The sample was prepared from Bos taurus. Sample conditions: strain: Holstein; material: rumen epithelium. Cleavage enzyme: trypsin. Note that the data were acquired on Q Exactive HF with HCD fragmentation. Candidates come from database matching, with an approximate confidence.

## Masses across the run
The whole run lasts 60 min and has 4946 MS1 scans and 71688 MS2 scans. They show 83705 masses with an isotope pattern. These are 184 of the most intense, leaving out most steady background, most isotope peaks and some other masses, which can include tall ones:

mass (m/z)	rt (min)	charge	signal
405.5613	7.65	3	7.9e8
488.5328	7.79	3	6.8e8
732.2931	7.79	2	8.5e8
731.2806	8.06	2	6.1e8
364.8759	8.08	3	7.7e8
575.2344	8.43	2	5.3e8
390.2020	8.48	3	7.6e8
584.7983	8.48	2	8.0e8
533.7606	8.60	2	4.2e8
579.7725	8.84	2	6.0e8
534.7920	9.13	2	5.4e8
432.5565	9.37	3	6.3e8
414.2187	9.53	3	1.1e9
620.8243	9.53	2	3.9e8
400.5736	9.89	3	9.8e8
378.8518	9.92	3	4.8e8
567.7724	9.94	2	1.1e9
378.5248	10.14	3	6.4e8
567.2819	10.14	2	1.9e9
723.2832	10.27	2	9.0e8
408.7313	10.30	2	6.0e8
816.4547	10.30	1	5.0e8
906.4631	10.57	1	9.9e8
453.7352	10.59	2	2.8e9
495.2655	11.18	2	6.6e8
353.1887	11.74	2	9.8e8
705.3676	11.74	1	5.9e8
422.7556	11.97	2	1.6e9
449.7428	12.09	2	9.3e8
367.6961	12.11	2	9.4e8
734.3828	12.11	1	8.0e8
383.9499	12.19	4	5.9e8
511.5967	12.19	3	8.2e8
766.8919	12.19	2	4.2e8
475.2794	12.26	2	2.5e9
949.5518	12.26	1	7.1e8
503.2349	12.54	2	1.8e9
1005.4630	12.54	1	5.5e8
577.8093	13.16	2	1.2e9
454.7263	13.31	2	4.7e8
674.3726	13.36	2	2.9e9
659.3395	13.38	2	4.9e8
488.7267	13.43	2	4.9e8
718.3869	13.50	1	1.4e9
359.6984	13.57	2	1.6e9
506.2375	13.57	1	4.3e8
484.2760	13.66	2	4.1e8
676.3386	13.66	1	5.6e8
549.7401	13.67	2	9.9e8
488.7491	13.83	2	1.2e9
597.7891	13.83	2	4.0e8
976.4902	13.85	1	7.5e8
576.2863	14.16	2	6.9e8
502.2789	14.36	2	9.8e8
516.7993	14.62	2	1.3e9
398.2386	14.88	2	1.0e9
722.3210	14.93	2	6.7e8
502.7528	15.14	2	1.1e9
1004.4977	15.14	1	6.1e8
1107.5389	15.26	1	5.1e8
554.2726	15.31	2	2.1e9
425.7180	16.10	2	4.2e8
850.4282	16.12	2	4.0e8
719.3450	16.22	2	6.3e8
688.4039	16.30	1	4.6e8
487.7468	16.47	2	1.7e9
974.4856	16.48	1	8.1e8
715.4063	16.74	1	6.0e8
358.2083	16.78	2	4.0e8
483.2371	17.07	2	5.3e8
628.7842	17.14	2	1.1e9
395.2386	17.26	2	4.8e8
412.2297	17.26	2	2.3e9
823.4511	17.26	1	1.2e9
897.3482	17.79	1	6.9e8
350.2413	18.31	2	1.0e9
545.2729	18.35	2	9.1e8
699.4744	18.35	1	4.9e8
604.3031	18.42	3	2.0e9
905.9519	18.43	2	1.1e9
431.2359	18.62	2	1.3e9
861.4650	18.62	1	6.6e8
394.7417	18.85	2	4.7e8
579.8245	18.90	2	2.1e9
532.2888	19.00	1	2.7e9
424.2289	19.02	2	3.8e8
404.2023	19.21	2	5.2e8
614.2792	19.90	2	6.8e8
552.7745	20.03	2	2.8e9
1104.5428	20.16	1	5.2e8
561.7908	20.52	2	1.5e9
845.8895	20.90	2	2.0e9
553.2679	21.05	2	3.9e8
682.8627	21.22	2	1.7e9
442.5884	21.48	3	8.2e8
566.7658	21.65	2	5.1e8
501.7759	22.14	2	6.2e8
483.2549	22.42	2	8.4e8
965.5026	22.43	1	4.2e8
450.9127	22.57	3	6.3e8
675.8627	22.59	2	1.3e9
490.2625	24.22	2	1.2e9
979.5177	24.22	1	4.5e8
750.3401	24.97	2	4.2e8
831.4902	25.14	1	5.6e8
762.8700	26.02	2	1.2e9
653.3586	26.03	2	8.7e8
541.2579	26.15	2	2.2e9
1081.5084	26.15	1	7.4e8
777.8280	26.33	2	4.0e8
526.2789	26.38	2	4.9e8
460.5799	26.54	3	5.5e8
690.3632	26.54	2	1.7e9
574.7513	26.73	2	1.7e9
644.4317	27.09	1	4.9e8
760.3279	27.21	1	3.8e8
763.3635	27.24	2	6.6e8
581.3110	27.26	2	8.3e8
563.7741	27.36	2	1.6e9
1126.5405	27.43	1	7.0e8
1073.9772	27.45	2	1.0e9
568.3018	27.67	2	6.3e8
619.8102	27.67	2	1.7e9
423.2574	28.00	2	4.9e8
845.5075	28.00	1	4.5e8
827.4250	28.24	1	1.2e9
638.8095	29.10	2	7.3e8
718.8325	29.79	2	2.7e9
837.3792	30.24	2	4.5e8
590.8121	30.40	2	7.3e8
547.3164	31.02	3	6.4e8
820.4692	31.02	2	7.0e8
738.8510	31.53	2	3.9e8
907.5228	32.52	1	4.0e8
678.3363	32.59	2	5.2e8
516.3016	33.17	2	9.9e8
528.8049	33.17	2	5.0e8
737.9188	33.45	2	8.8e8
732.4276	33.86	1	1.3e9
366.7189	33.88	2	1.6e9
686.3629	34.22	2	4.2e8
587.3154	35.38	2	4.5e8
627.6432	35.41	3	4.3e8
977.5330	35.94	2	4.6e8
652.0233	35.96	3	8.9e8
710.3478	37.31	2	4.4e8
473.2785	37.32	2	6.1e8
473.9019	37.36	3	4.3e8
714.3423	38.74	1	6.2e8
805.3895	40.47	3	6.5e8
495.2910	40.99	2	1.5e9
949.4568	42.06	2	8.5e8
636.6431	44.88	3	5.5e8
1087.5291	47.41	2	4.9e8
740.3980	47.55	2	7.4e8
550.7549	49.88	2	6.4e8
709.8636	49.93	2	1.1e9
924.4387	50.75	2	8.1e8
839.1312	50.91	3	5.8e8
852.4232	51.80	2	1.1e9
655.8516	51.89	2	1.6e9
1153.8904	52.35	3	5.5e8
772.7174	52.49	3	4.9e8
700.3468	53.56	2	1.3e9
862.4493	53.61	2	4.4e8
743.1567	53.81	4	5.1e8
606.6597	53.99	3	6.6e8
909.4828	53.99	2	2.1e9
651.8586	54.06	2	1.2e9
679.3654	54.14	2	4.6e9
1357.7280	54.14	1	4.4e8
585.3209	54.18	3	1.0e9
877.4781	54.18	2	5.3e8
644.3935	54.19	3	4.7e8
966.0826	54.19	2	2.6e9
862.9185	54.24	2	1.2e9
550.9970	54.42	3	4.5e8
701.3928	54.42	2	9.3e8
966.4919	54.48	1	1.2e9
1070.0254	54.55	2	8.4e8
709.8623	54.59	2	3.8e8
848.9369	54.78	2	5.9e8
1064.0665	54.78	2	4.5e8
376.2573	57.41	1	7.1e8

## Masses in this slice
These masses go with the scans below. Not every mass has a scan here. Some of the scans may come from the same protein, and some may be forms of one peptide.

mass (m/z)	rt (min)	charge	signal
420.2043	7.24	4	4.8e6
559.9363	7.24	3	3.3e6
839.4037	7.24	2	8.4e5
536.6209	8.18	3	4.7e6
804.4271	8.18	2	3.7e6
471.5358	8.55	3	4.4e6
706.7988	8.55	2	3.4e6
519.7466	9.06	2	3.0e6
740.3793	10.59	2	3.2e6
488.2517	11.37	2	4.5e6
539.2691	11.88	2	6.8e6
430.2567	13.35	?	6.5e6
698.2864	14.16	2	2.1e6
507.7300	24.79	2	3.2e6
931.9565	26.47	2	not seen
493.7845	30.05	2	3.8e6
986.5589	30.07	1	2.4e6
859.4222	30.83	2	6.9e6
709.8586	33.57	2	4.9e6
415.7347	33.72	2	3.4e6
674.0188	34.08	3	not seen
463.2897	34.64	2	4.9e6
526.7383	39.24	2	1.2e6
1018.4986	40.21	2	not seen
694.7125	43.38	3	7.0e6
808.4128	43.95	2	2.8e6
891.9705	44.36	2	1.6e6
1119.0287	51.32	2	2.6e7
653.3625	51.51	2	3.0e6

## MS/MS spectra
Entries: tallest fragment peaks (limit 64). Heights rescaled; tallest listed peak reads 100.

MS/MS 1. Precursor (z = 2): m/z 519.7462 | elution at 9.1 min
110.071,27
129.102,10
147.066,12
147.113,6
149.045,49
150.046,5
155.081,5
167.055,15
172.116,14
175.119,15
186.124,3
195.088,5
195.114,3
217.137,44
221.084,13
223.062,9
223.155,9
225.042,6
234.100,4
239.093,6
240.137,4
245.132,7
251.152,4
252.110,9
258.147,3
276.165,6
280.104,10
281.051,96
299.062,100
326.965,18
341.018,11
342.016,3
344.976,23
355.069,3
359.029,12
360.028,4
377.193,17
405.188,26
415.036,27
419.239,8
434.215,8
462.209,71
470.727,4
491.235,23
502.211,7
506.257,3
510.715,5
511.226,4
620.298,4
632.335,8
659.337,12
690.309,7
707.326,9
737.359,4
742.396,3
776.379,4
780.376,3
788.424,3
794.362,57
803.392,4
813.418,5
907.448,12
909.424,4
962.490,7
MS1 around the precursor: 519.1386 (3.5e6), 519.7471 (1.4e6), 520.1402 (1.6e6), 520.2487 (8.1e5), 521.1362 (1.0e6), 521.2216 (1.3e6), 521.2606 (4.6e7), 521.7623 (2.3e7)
Suggested sequence: MLSSNTETR, 0.99
Peak identities: y1 at 175.119, y2 at 276.165, y4 at 506.257, y5 at 620.298, y6 at 707.326, y7 at 794.362, y8 at 907.448, b2 at 245.132, y6-NH3 at 690.309, a2 at 217.137

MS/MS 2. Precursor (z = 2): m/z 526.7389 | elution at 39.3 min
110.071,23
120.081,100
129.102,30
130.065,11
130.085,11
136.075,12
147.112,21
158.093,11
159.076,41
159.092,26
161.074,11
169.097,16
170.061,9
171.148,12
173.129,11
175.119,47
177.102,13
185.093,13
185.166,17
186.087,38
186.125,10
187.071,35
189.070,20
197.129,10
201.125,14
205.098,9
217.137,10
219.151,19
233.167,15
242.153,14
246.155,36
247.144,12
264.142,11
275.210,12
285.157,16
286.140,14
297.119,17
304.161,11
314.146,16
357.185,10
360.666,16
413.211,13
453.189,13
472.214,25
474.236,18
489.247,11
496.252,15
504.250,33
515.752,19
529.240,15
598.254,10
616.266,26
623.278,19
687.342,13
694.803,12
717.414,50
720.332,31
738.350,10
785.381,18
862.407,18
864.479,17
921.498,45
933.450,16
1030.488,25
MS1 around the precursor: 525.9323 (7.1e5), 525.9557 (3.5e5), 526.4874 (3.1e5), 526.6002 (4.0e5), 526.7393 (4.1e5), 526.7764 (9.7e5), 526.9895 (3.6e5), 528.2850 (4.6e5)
Suggested sequence: unknown

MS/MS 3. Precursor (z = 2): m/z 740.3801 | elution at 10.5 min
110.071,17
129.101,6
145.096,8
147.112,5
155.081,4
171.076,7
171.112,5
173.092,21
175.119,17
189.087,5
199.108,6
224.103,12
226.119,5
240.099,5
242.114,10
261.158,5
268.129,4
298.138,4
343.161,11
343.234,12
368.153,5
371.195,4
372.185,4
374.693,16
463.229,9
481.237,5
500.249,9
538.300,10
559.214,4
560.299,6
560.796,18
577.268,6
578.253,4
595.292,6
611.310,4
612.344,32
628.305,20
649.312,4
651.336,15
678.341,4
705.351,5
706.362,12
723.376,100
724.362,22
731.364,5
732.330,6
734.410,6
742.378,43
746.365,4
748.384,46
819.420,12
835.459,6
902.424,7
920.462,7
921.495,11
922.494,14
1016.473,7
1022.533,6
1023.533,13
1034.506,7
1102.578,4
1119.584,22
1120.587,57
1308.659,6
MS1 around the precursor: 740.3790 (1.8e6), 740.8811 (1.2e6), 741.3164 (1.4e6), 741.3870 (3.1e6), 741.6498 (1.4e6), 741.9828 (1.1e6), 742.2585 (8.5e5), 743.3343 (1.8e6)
Suggested sequence: ATSTPTSTSTTTPVK, 0.90
Peak identities: y1 at 147.112, y3 at 343.234, y9 at 921.495, y10 at 1022.533, y11 at 1119.584, y11++ at 560.299, b2 at 173.092, y1-H2O at 129.101, y11-NH3 at 1102.578, b2-H2O at 155.081, b3-H2O at 242.114, b4-H2O at 343.161, b7-H2O at 628.305, a2 at 145.096, p-H2O++ at 731.364

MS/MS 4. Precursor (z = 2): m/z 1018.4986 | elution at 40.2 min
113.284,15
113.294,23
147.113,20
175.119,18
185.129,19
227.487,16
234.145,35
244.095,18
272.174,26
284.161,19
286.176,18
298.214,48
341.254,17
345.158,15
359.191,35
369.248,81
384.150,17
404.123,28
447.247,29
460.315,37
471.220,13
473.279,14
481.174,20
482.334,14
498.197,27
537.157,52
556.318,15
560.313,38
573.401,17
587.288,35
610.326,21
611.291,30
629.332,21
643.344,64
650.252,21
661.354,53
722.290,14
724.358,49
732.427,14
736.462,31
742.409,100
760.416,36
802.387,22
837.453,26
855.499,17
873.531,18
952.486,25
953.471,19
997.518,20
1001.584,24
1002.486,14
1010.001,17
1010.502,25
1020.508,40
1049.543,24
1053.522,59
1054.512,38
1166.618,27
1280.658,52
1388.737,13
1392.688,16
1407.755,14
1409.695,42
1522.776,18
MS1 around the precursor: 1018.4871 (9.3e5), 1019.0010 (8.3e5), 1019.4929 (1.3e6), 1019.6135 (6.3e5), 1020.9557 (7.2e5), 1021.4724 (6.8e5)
Suggested sequence: RDQNLENLTDINYNVSK, 0.99
Peak identities: y1 at 147.113, y2 at 234.145, y4 at 447.247, y5 at 610.326, y6 at 724.358, y7 at 837.453, y8 at 952.486, y9 at 1053.522, y10 at 1166.618, y11 at 1280.658, y12 at 1409.695, y13 at 1522.776, y12-NH3 at 1392.688, p-NH3++ at 1010.001, int DQNL at 471.220, p-NH3++ iso1 at 1010.502

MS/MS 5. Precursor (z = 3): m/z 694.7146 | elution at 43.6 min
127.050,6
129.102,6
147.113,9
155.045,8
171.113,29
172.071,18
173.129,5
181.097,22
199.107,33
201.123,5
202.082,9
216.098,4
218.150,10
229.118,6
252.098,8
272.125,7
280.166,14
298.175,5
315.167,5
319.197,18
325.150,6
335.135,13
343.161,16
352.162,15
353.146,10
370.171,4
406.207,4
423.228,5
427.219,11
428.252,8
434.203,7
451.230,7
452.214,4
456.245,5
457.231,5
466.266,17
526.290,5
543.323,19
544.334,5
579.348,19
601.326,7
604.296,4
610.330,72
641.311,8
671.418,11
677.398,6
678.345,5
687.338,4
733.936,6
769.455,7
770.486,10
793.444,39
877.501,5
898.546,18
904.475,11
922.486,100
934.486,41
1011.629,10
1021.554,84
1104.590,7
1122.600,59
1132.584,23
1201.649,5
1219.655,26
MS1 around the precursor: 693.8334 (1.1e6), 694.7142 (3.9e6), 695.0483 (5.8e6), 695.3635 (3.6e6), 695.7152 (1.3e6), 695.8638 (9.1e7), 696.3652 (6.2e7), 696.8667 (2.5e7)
Suggested sequence: SNQSQALDNLIQVKPSALR, 0.90
Peak identities: y5 at 543.323, y6 at 671.418, y7 at 770.486, y8 at 898.546, y9 at 1011.629, y12++ at 677.398, y13++ at 733.936, y14++ at 769.455, b2 at 202.082

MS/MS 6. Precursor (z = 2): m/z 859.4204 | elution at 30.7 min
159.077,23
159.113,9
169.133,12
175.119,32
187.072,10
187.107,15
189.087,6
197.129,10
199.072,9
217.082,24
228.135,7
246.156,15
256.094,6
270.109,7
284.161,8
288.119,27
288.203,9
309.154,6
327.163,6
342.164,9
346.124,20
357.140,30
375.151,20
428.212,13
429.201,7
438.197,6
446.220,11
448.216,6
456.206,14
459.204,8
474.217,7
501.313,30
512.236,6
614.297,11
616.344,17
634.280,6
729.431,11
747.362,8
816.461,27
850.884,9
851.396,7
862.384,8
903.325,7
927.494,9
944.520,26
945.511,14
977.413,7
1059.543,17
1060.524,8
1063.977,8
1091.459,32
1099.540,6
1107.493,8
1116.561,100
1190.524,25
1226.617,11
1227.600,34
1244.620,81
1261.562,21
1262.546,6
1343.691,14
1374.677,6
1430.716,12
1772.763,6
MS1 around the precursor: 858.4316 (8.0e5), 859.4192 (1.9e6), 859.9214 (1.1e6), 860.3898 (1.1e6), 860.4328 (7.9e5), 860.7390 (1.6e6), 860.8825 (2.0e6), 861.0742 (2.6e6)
Suggested sequence: TGESVQGDQSLDNVIR, 0.99
Peak identities: y1 at 175.119, y2 at 288.203, y4 at 501.313, y5 at 616.344, y6 at 729.431, y7 at 816.461, y8 at 944.520, y9 at 1059.543, y10 at 1116.561, y11 at 1244.620, y12 at 1343.691, y13 at 1430.716, b2 at 159.077, b3 at 288.119, b4 at 375.151, b5 at 474.217, y8-NH3 at 927.494, y10-NH3 at 1099.540, y11-H2O at 1226.617, y11-NH3 at 1227.600, y11-NH3++ at 614.297, b3-H2O at 270.109, b4-H2O at 357.140, b5-H2O at 456.206, int SV-CO at 159.113, int GE at 187.072, int SV at 187.107, int VQ at 228.135
Probable second peptide in the scan: SEELAVNDDLADSDAR, 2+, precursor 860.38. Ions: b2 at 217.082, y2 at 246.156, b3 at 346.124, y4 at 448.216, y6 at 634.280, y7 at 747.362, y8 at 862.384, y9 at 977.413, y10 at 1091.459, y11 at 1190.524, y12 at 1261.562

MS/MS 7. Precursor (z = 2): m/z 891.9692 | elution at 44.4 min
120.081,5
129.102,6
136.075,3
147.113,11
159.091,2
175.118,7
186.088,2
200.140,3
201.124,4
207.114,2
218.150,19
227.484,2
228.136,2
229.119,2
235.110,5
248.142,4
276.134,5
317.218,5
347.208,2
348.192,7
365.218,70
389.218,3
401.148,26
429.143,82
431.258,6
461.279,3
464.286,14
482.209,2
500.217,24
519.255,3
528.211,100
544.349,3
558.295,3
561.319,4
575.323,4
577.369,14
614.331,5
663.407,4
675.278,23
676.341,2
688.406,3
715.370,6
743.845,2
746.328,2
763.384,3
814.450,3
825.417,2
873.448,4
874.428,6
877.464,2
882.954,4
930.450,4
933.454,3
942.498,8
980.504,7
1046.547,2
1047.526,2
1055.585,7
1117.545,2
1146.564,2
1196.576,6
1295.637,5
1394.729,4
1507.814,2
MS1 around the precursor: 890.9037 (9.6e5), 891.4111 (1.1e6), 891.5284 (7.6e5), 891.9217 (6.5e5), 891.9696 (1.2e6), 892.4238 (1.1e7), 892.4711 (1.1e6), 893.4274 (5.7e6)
Suggested sequence: GQSLDNLIQVTPEVNR, 0.90
Peak identities: y1 at 175.118, y5 at 614.331, y6 at 715.370, y7 at 814.450, y8 at 942.498, y9 at 1055.585, b2 at 186.088, p-H2O++ at 882.954

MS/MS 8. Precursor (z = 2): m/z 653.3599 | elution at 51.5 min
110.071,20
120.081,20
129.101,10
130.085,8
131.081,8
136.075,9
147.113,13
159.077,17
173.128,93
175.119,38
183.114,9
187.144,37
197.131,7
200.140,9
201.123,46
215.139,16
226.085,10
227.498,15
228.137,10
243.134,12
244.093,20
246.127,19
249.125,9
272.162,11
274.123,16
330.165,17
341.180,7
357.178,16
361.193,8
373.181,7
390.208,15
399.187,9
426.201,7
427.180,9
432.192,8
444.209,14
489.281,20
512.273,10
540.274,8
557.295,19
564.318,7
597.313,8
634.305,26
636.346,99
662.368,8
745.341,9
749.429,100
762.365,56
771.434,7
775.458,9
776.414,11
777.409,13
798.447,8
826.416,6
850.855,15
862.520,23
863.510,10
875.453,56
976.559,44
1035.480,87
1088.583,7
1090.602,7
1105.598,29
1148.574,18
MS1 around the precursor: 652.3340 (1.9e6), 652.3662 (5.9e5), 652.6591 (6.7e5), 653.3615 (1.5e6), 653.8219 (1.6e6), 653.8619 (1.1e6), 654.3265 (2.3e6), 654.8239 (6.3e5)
Suggested sequence: SLENLIFVNTR, 0.99
Peak identities: y1 at 175.119, y3 at 390.208, y4 at 489.281, y5 at 636.346, y6 at 749.429, y7 at 862.520, y8 at 976.559, y9 at 1105.598, b2 at 201.123, b3 at 330.165, b4 at 444.209, b5 at 557.295, y3-NH3 at 373.181, y9-NH3 at 1088.583, b2-H2O at 183.114, b4-H2O at 426.201, b4-NH3 at 427.180, a2 at 173.128, int LE-CO at 215.139, int LE at 243.134, int EN at 244.093, int LEN at 357.178, imm(F) at 120.081
Probable second peptide in the scan: SAIC(+57.02)IQSWWR, 2+, precursor 653.82. Ions: b2 at 159.077, b3 at 272.162, b4 at 432.192, y4 at 634.305, y5 at 762.365, y6 at 875.453, y7 at 1035.480

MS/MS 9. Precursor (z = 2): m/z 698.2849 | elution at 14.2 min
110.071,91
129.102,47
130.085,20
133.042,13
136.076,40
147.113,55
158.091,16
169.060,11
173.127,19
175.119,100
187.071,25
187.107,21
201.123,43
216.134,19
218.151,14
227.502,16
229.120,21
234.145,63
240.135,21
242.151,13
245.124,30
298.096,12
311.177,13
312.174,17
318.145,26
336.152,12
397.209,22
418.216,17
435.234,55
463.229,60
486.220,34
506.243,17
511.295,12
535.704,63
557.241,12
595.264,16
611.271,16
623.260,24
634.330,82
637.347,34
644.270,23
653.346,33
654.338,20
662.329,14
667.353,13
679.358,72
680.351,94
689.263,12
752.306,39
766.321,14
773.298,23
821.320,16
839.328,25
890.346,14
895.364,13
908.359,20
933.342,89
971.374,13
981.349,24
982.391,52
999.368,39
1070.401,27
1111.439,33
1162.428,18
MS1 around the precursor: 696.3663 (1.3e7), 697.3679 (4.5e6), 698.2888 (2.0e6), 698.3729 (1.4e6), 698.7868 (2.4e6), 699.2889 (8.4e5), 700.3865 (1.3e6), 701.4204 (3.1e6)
Suggested sequence: (-17.03)-QTIHC(+57.02)ESC(+57.02)YSK, 0.99
Peak identities: y1 at 147.113, y2 at 234.145, y3 at 397.209, y4 at 557.241, y5 at 644.270, y7 at 933.342, y8 at 1070.401, y8++ at 535.704, b4 at 463.229, b5 at 623.260, b6 at 752.306, b7 at 839.328, b8 at 999.368, b9 at 1162.428, y1-H2O at 129.102, y1-NH3 at 130.085, y2-H2O at 216.134, b7-H2O at 821.320, b8-H2O at 981.349, a4 at 435.234, a5 at 595.264, a8 at 971.374, imm(H) at 110.071, imm(C(cam)) at 133.042, imm(Y) at 136.076

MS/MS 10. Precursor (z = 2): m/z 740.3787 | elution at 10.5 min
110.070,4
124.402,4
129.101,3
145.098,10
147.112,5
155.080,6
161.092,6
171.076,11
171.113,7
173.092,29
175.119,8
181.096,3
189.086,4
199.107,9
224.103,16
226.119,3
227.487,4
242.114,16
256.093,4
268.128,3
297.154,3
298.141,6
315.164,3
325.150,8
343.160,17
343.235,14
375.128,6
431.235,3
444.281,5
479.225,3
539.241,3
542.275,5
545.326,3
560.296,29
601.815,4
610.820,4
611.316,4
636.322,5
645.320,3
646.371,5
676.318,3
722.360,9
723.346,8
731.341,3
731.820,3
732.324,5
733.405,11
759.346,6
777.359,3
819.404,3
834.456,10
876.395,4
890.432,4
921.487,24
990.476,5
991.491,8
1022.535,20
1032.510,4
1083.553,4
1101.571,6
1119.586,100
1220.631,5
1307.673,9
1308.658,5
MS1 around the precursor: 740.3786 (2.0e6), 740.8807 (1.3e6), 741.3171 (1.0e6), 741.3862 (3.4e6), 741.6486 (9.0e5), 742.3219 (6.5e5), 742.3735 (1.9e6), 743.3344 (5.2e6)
The same precursor as scan 3 and at about the same time. Recurring here: scan 3's b2, y1, y3, y9, y10, y11 and y11++.
Suggested sequence: ATSTPTSTSTTTPVK, 0.99
Peak identities: y1 at 147.112, y3 at 343.235, y4 at 444.281, y5 at 545.326, y6 at 646.371, y7 at 733.405, y8 at 834.456, y9 at 921.487, y10 at 1022.535, y11 at 1119.586, y11++ at 560.296, y12 at 1220.631, y12++ at 610.820, y13 at 1307.673, b2 at 173.092, y1-H2O at 129.101, y11-H2O at 1101.571, y12-H2O++ at 601.815, b2-H2O at 155.080, b3-H2O at 242.114, b4-H2O at 343.160, a2 at 145.098, int TS-CO at 161.092, int TS-H2O at 171.076, int TP-CO at 171.113, int TP-H2O at 181.096, int TS at 189.086, int TP at 199.107, y12++ iso1 at 611.316

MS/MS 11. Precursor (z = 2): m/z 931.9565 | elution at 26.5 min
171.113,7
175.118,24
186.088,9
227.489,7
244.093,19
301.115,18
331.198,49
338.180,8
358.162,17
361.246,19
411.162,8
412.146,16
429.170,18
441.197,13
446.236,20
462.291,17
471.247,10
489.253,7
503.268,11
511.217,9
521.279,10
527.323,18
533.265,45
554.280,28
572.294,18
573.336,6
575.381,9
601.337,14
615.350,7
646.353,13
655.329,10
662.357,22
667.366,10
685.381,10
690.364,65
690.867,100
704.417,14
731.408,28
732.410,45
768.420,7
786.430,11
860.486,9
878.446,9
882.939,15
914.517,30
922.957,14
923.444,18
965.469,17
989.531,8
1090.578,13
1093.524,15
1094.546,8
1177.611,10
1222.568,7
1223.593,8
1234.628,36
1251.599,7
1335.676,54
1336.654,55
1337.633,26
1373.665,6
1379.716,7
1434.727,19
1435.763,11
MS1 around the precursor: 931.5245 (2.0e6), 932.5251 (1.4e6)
Suggested sequence: QDGQVTGSTETLISPSSR, 0.99
Peak identities: y1 at 175.118, y4 at 446.236, y5 at 533.265, y6 at 646.353, y8 at 860.486, y9 at 989.531, y10 at 1090.578, y11 at 1177.611, y12 at 1234.628, y13 at 1335.676, y14 at 1434.727, b2 at 244.093, b3 at 301.115, b4 at 429.170, b4-H2O at 411.162, b4-NH3 at 412.146, b5-NH3 at 511.217, p-H2O++ at 922.957, p-NH3++ at 923.444

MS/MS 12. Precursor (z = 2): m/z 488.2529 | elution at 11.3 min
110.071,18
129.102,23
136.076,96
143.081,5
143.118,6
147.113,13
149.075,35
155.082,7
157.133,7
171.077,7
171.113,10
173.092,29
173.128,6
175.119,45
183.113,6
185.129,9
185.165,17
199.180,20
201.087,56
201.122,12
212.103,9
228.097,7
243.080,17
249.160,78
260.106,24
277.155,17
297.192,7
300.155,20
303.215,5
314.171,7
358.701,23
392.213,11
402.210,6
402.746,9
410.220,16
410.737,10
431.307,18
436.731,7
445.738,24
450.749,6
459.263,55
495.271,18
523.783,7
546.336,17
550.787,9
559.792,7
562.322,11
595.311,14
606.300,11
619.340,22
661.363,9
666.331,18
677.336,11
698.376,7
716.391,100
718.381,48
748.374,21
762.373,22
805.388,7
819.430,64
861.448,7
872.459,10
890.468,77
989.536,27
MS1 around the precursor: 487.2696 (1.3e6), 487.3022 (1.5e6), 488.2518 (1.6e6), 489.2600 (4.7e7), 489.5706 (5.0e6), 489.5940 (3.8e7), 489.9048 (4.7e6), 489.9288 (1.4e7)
Suggested sequence: MQPGGLSSAK, 0.99
Peak identities: y1 at 147.113, y4 at 392.213, y6 at 562.322, y7 at 619.340, y8 at 716.391, y8++ at 358.701, b2 at 260.106, y1-H2O at 129.102, y2-NH3 at 201.122, b2-NH3 at 243.080

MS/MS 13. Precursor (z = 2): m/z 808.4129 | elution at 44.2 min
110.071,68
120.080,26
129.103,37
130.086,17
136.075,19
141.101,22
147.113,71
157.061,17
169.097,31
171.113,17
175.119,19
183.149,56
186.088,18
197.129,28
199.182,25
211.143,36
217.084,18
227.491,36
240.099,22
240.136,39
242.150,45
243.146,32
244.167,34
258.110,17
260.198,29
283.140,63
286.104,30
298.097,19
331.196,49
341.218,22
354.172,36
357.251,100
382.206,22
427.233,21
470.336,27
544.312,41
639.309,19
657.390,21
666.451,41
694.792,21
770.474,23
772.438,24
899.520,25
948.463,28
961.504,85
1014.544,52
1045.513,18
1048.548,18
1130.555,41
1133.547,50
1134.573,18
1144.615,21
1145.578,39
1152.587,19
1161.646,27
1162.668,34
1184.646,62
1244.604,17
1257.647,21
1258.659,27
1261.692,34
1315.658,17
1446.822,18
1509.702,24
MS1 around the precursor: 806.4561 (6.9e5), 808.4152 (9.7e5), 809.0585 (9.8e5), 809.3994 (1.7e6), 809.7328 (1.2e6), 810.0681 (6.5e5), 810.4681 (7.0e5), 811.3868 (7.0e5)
Suggested sequence: SSEQGLDELINVSPK, 0.99
Peak identities: y1 at 147.113, y2 at 244.167, y3 at 331.196, y5 at 544.312, y6 at 657.390, y7 at 770.474, y8 at 899.520, y9 at 1014.544, y11 at 1184.646, y1-H2O at 129.103, y1-NH3 at 130.086, b2-H2O at 157.061, b3-H2O at 286.104, int LIN at 341.218

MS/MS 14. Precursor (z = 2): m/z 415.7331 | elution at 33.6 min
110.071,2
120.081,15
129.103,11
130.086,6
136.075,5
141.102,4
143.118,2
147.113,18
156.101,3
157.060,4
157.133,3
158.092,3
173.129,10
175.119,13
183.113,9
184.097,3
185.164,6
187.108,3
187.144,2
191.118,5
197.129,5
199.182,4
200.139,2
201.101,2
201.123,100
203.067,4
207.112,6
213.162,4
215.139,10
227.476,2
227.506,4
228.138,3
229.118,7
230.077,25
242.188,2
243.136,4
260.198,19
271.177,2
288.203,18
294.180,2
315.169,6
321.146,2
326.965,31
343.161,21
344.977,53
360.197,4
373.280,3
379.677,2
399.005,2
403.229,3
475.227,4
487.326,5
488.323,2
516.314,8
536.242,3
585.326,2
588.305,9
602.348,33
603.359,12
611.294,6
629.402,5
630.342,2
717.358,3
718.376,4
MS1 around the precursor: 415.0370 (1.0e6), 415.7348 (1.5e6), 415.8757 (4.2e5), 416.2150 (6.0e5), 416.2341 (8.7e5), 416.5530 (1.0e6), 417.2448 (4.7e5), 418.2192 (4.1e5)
Suggested sequence: DLDNLIK, 0.50; DLDNILK, 0.50
Leucine and isoleucine cannot be told apart here.
Peak identities, taking the likeliest candidate: y1 at 147.113, y2 at 260.198, y3 at 373.280, y4 at 487.326, y5 at 602.348, b2 at 229.118, y1-H2O at 129.103, y1-NH3 at 130.086, y2-H2O at 242.188, y5-NH3 at 585.326, a2 at 201.123, int LDN at 343.161

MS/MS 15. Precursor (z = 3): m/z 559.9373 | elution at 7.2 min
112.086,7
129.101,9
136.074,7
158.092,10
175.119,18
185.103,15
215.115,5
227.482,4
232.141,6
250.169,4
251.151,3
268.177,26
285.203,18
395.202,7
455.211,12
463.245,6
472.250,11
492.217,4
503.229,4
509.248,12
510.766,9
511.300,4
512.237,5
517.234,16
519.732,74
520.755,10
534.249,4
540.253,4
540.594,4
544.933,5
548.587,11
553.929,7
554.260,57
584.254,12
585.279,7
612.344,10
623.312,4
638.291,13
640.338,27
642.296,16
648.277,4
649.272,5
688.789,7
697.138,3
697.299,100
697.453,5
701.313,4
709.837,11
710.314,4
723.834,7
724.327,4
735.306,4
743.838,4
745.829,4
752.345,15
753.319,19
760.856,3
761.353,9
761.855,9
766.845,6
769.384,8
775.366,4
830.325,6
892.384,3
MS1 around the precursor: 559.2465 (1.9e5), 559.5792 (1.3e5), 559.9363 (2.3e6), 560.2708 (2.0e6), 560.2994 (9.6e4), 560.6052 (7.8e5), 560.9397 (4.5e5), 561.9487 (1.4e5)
Suggested sequence: KRPEEERDENYGR, 0.99
Peak identities: y1 at 175.119, y2 at 232.141, y3 at 395.202, y4 at 509.248, y5 at 638.291, y6 at 753.319, y7++ at 455.211, y8++ at 519.732, y9++ at 584.254, y11++ at 697.299, y12+++ at 517.234, b2 at 285.203, b4 at 511.300, b5 at 640.338, b6 at 769.384, b7++ at 463.245, b8++ at 520.755, b9++ at 585.279, b10++ at 642.296, b11++ at 723.834, b12++ at 752.345, y1-NH3 at 158.092, y2-NH3 at 215.115, y4-NH3 at 492.217, y6-H2O at 735.306, y7-NH3 at 892.384, y11-NH3++ at 688.789, y12-NH3++ at 766.845, b2-NH3 at 268.177, b5-NH3 at 623.312, b8-NH3++ at 512.237, b12-NH3++ at 743.838, a5 at 612.344, p-H2O+++ at 553.929, p-NH3+++ at 554.260, imm(R-NH3) at 112.086, imm(Y) at 136.074

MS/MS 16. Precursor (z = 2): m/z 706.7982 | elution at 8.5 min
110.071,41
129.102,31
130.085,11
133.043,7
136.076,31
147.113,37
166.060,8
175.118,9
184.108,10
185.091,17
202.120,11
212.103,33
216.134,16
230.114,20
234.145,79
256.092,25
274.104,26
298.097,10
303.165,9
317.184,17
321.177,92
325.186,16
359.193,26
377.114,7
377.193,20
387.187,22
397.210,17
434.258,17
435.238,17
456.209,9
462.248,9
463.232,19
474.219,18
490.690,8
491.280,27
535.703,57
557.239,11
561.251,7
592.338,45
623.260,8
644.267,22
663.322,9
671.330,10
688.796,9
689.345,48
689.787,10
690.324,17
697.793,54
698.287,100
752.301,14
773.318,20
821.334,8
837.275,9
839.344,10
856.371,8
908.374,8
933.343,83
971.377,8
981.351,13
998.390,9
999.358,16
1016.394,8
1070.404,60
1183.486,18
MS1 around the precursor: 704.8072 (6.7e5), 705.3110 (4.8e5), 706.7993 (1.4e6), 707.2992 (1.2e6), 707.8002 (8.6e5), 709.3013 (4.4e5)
Relative to scan 9, the neutral mass is about 17.03 Da heavier. Shared peaks include scan 9's y1, y2, y3, y4, y5, y7, y8 and y8++. Shifted by that mass: that scan's b7 to 856.371, b8 to 1016.394.
Suggested sequence: QTIHC(+57.02)ESC(+57.02)YSK, 0.99
Peak identities: y1 at 147.113, y2 at 234.145, y3 at 397.210, y4 at 557.239, y5 at 644.267, y6 at 773.318, y7 at 933.343, y8 at 1070.404, y8++ at 535.703, y9 at 1183.486, b2 at 230.114, b7 at 856.371, b8 at 1016.394, y1-H2O at 129.102, y1-NH3 at 130.085, y2-H2O at 216.134, b2-H2O at 212.103, b3-H2O at 325.186, b4-H2O at 462.248, b4-NH3 at 463.232, b5-NH3 at 623.260, b6-NH3 at 752.301, b7-NH3 at 839.344, b8-H2O at 998.390, b8-NH3 at 999.358, a2 at 202.120, p-H2O++ at 697.793, p-NH3++ at 698.287, int HC(+57.02) at 298.097, int C(+57.02)ES at 377.114, imm(H) at 110.071, imm(C(cam)) at 133.043, imm(Y) at 136.076

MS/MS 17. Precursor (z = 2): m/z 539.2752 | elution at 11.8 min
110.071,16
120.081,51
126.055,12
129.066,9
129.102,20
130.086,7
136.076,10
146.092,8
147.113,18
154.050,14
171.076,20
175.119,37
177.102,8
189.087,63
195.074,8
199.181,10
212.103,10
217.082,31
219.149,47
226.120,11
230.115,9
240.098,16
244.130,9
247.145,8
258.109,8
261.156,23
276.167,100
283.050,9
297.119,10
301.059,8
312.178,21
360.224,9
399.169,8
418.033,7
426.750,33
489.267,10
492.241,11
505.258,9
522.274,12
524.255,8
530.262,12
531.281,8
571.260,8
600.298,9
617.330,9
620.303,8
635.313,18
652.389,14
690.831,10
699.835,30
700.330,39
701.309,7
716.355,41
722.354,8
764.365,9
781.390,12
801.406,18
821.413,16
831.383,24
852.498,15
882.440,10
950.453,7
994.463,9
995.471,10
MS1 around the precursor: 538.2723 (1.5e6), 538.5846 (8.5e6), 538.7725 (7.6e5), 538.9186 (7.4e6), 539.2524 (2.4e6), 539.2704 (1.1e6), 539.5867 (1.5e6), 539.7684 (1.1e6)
Suggested sequence: QQGFQEVNK, 0.90
Peak identities: y1 at 147.113, y2 at 261.156, y3 at 360.224, y4 at 489.267, y5 at 617.330, y7 at 821.413, y1-H2O at 129.102, y1-NH3 at 130.086, y2-NH3 at 244.130, y5-NH3 at 600.298, b2-NH3 at 240.098, b3-NH3 at 297.119, b5-H2O at 571.260, p-H2O++ at 530.262, imm(F) at 120.081

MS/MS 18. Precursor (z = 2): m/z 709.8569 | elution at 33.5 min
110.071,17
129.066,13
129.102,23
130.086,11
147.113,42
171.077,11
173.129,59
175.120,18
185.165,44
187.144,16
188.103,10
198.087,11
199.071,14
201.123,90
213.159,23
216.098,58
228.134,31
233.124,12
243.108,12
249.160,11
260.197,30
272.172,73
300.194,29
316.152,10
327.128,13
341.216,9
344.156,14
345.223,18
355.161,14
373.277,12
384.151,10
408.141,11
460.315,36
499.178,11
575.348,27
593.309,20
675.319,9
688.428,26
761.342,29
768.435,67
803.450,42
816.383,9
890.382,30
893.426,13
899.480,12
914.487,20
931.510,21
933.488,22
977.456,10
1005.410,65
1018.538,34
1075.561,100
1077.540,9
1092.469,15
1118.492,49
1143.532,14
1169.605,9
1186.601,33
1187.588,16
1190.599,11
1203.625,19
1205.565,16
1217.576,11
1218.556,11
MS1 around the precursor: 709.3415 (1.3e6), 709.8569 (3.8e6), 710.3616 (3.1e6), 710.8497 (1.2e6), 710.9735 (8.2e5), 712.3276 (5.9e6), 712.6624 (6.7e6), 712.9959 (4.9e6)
Suggested sequence: TNQGSQDLDSLIK, 0.99
Peak identities: y1 at 147.113, y2 at 260.197, y3 at 373.277, y4 at 460.315, y5 at 575.348, y6 at 688.428, y7 at 803.450, y8 at 931.510, y9 at 1018.538, y10 at 1075.561, y11 at 1203.625, b2 at 216.098, b3 at 344.156, y1-H2O at 129.102, y1-NH3 at 130.086, y8-NH3 at 914.487, y11-NH3 at 1186.601, y11-H2O++ at 593.309, b2-H2O at 198.087, b2-NH3 at 199.071, b3-NH3 at 327.128, b4-NH3 at 384.151, a2 at 188.103, int LDS at 316.152

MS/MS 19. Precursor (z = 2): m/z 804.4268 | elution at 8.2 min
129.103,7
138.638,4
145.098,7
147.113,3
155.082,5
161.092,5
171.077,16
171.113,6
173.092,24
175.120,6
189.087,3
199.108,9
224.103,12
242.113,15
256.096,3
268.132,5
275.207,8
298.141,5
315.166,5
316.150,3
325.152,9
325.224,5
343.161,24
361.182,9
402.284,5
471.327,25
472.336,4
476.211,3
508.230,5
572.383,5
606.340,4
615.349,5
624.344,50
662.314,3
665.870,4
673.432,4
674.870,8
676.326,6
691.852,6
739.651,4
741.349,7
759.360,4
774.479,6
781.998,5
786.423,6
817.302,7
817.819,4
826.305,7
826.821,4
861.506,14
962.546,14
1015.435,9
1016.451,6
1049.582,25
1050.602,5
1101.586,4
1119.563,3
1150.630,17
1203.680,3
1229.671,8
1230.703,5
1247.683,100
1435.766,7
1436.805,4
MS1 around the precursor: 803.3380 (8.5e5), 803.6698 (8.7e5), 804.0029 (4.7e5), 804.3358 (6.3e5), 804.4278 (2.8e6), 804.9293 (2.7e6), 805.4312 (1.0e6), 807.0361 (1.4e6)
Relative to scan 3, this peptide measures about 128.09 Da heavier. Shared peaks include that scan's b2 and y1. Shifted by that mass, divided by the ion's charge: scan 3's y3 to 471.327 (y4 here), y9 to 1049.582 (y10 here), y10 to 1150.630 (y11 here), y11 to 1247.683 (y12 here), y11++ to 624.344 (y12++ here).
Suggested sequence: ATSTPTSTSTTTPVKK, 0.99
Peak identities: y1 at 147.113, y2 at 275.207, y4 at 471.327, y5 at 572.383, y6 at 673.432, y7 at 774.479, y8 at 861.506, y9 at 962.546, y10 at 1049.582, y11 at 1150.630, y12 at 1247.683, y12++ at 624.344, y13++ at 674.870, y14 at 1435.766, b2 at 173.092, y1-H2O at 129.103, y12-H2O at 1229.671, y13-H2O++ at 665.870, b2-H2O at 155.082, b3-H2O at 242.113, b4-H2O at 343.161, a2 at 145.098, int TS-CO at 161.092, int TS-H2O at 171.077, int TP-CO at 171.113, int TS at 189.087, int TP at 199.108, int PVK at 325.224

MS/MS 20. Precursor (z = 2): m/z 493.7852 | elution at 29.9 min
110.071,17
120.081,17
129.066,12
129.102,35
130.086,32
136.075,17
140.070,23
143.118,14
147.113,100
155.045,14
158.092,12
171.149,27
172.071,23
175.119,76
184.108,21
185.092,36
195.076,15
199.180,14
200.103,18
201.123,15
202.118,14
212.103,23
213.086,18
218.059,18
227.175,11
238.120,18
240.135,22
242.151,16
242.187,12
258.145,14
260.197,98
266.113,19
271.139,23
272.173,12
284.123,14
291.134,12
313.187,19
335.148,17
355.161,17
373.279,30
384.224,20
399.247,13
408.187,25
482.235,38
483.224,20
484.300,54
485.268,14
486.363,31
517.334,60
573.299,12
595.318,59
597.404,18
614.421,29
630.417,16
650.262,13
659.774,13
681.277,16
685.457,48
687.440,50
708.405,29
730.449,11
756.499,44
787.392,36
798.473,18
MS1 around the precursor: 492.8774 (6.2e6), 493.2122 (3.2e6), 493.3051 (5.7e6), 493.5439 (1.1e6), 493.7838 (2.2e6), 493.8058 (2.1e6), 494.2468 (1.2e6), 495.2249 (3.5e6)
Suggested sequence: GNQGLGSLIK, 0.99
Peak identities: y1 at 147.113, y2 at 260.197, y3 at 373.279, y5 at 517.334, y6 at 630.417, y7 at 687.440, b2 at 172.071, y1-H2O at 129.102, y1-NH3 at 130.086, y2-H2O at 242.187, y8-NH3 at 798.473, y8-H2O++ at 399.247, b2-NH3 at 155.045, p-NH3++ at 485.268, int LGS-H2O at 240.135, int LGS at 258.145
Probable second peptide in the scan: QTAAQLILK, 2+, precursor 493.30. Ions: y4 at 486.363, y5 at 614.421, y6 at 685.457, y7 at 756.499

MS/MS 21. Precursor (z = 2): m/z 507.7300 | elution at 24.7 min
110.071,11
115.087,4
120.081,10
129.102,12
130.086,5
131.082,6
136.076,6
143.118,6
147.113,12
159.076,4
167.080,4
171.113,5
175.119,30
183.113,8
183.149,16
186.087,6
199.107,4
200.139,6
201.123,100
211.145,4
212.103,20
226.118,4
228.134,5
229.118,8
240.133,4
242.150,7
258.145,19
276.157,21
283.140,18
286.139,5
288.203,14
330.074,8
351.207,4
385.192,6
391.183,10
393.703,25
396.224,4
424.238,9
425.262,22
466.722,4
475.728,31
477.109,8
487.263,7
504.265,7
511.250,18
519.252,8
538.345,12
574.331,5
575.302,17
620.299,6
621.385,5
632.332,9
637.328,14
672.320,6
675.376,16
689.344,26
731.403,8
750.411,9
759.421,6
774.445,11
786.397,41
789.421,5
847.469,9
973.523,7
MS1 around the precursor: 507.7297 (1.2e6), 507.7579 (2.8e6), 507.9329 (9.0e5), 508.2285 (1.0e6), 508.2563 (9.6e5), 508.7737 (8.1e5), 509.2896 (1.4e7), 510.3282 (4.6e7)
Suggested sequence: C(+39.99)GEM(+15.99)LHIR, 0.40; none of these, 0.60
Peak identities: y1 at 175.119, y2 at 288.203, y3 at 425.262, y4 at 538.345, b3 at 330.074, b4 at 477.109, y5-CH4SO at 621.385, p-CH4SO++ at 475.728, imm(H) at 110.071

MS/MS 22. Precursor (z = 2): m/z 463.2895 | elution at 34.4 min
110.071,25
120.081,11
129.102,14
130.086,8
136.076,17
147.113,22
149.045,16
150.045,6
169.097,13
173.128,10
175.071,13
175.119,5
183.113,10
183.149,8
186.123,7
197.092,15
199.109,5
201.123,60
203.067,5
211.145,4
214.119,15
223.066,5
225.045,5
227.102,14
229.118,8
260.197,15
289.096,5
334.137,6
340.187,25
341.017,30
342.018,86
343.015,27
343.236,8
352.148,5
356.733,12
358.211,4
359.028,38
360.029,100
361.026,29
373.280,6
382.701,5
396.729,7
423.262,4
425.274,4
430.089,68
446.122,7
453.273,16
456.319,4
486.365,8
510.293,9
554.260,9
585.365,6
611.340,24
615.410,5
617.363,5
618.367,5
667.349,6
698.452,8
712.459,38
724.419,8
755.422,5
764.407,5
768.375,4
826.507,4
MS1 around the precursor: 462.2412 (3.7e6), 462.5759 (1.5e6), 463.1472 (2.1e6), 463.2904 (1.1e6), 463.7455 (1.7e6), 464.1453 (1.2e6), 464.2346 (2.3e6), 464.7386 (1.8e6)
Suggested sequence: VNPEILLK, 0.99
Peak identities: y1 at 147.113, y2 at 260.197, y3 at 373.280, y4 at 486.365, y5 at 615.410, y6 at 712.459, y6++ at 356.733, y7 at 826.507, b2 at 214.119, y1-H2O at 129.102, y1-NH3 at 130.086, b2-NH3 at 197.092, a2 at 186.123
Probable second peptide in the scan: DSITSYLK, 2+, precursor 463.74. Ions: b2 at 203.067, y3 at 423.262, y4 at 510.293, y5 at 611.340, y6 at 724.419

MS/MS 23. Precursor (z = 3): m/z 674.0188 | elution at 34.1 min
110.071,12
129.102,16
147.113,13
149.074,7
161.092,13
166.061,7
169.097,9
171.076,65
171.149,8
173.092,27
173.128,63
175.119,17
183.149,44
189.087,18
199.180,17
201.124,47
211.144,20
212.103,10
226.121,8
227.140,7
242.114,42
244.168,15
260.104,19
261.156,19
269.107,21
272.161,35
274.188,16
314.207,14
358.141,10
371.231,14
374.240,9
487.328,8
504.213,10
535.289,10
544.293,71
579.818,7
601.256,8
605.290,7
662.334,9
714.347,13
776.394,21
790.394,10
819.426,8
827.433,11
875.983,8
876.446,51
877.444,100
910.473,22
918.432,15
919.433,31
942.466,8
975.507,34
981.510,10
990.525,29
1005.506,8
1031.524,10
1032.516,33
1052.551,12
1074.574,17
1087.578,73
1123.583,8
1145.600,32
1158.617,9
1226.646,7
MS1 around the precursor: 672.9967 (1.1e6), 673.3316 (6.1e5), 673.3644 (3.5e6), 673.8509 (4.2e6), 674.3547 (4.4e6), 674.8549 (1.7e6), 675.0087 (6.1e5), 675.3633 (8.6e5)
Suggested sequence: MHPQSVLHSGYFHPLLR selected as M+1, 0.25; none of these, 0.75
Peak identities: y1 at 175.119, y10 at 1226.646, y14++ at 827.433, y15++ at 875.983, b2 at 269.107, imm(H) at 110.071

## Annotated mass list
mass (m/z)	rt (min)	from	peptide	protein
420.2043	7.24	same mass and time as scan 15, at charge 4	KRPEEERDENYGR	SCEL
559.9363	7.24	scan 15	KRPEEERDENYGR	SCEL
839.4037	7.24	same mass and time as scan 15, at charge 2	KRPEEERDENYGR	SCEL
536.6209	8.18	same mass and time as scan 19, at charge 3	ATSTPTSTSTTTPVKK	SCEL
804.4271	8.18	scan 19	ATSTPTSTSTTTPVKK	SCEL
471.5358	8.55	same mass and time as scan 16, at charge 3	QTIHC(+57.02)ESC(+57.02)YSK	SCEL
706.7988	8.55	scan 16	QTIHC(+57.02)ESC(+57.02)YSK	SCEL
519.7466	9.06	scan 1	MLSSNTETR	SCEL
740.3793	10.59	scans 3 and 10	ATSTPTSTSTTTPVK	SCEL
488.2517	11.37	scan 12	MQPGGLSSAK	SCEL
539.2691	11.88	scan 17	QQGFQEVNK	SCEL
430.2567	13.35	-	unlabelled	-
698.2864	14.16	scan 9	(-17.03)-QTIHC(+57.02)ESC(+57.02)YSK	SCEL
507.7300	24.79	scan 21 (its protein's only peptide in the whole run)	C(+39.99)GEM(+15.99)LHIR (only a guess)	AQP3, if the peptide is right (rests on one peptide)
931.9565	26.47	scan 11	QDGQVTGSTETLISPSSR	SCEL
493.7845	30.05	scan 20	GNQGLGSLIK	SCEL
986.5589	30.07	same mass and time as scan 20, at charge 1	GNQGLGSLIK	SCEL
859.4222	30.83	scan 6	TGESVQGDQSLDNVIR	SCEL
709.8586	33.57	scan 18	TNQGSQDLDSLIK	SCEL
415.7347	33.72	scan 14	DLDNLIK (I or L uncertain)	SCEL
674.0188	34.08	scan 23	MHPQSVLHSGYFHPLLR selected as M+1 (only a guess)	ALAD, if the peptide is right
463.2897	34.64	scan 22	VNPEILLK	SCEL
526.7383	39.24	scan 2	unlabelled	-
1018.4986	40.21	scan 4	RDQNLENLTDINYNVSK	SCEL
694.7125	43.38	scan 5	SNQSQALDNLIQVKPSALR	SCEL
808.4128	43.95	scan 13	SSEQGLDELINVSPK	SCEL
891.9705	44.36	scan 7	GQSLDNLIQVTPEVNR	SCEL
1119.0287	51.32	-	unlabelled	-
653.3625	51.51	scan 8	SLENLIFVNTR	SCEL

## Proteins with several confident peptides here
- Scans 1, 3, 4, 5, 6, 7, 8, 9, 10, 11, 12, 13, 14, 15, 16, 17, 18, 19, 20 and 22: 18 peptides of Sciellin (SCEL, A0A3Q1LGF4). These scans cover residues 27-35, 48-60, 133-158, 289-299, 306-315, 387-402, 409-415, 420-435, 443-455, 463-477, 494-501, 521-539, 543-559, 565-582, 593-601 and 702-712 of its 719 residues.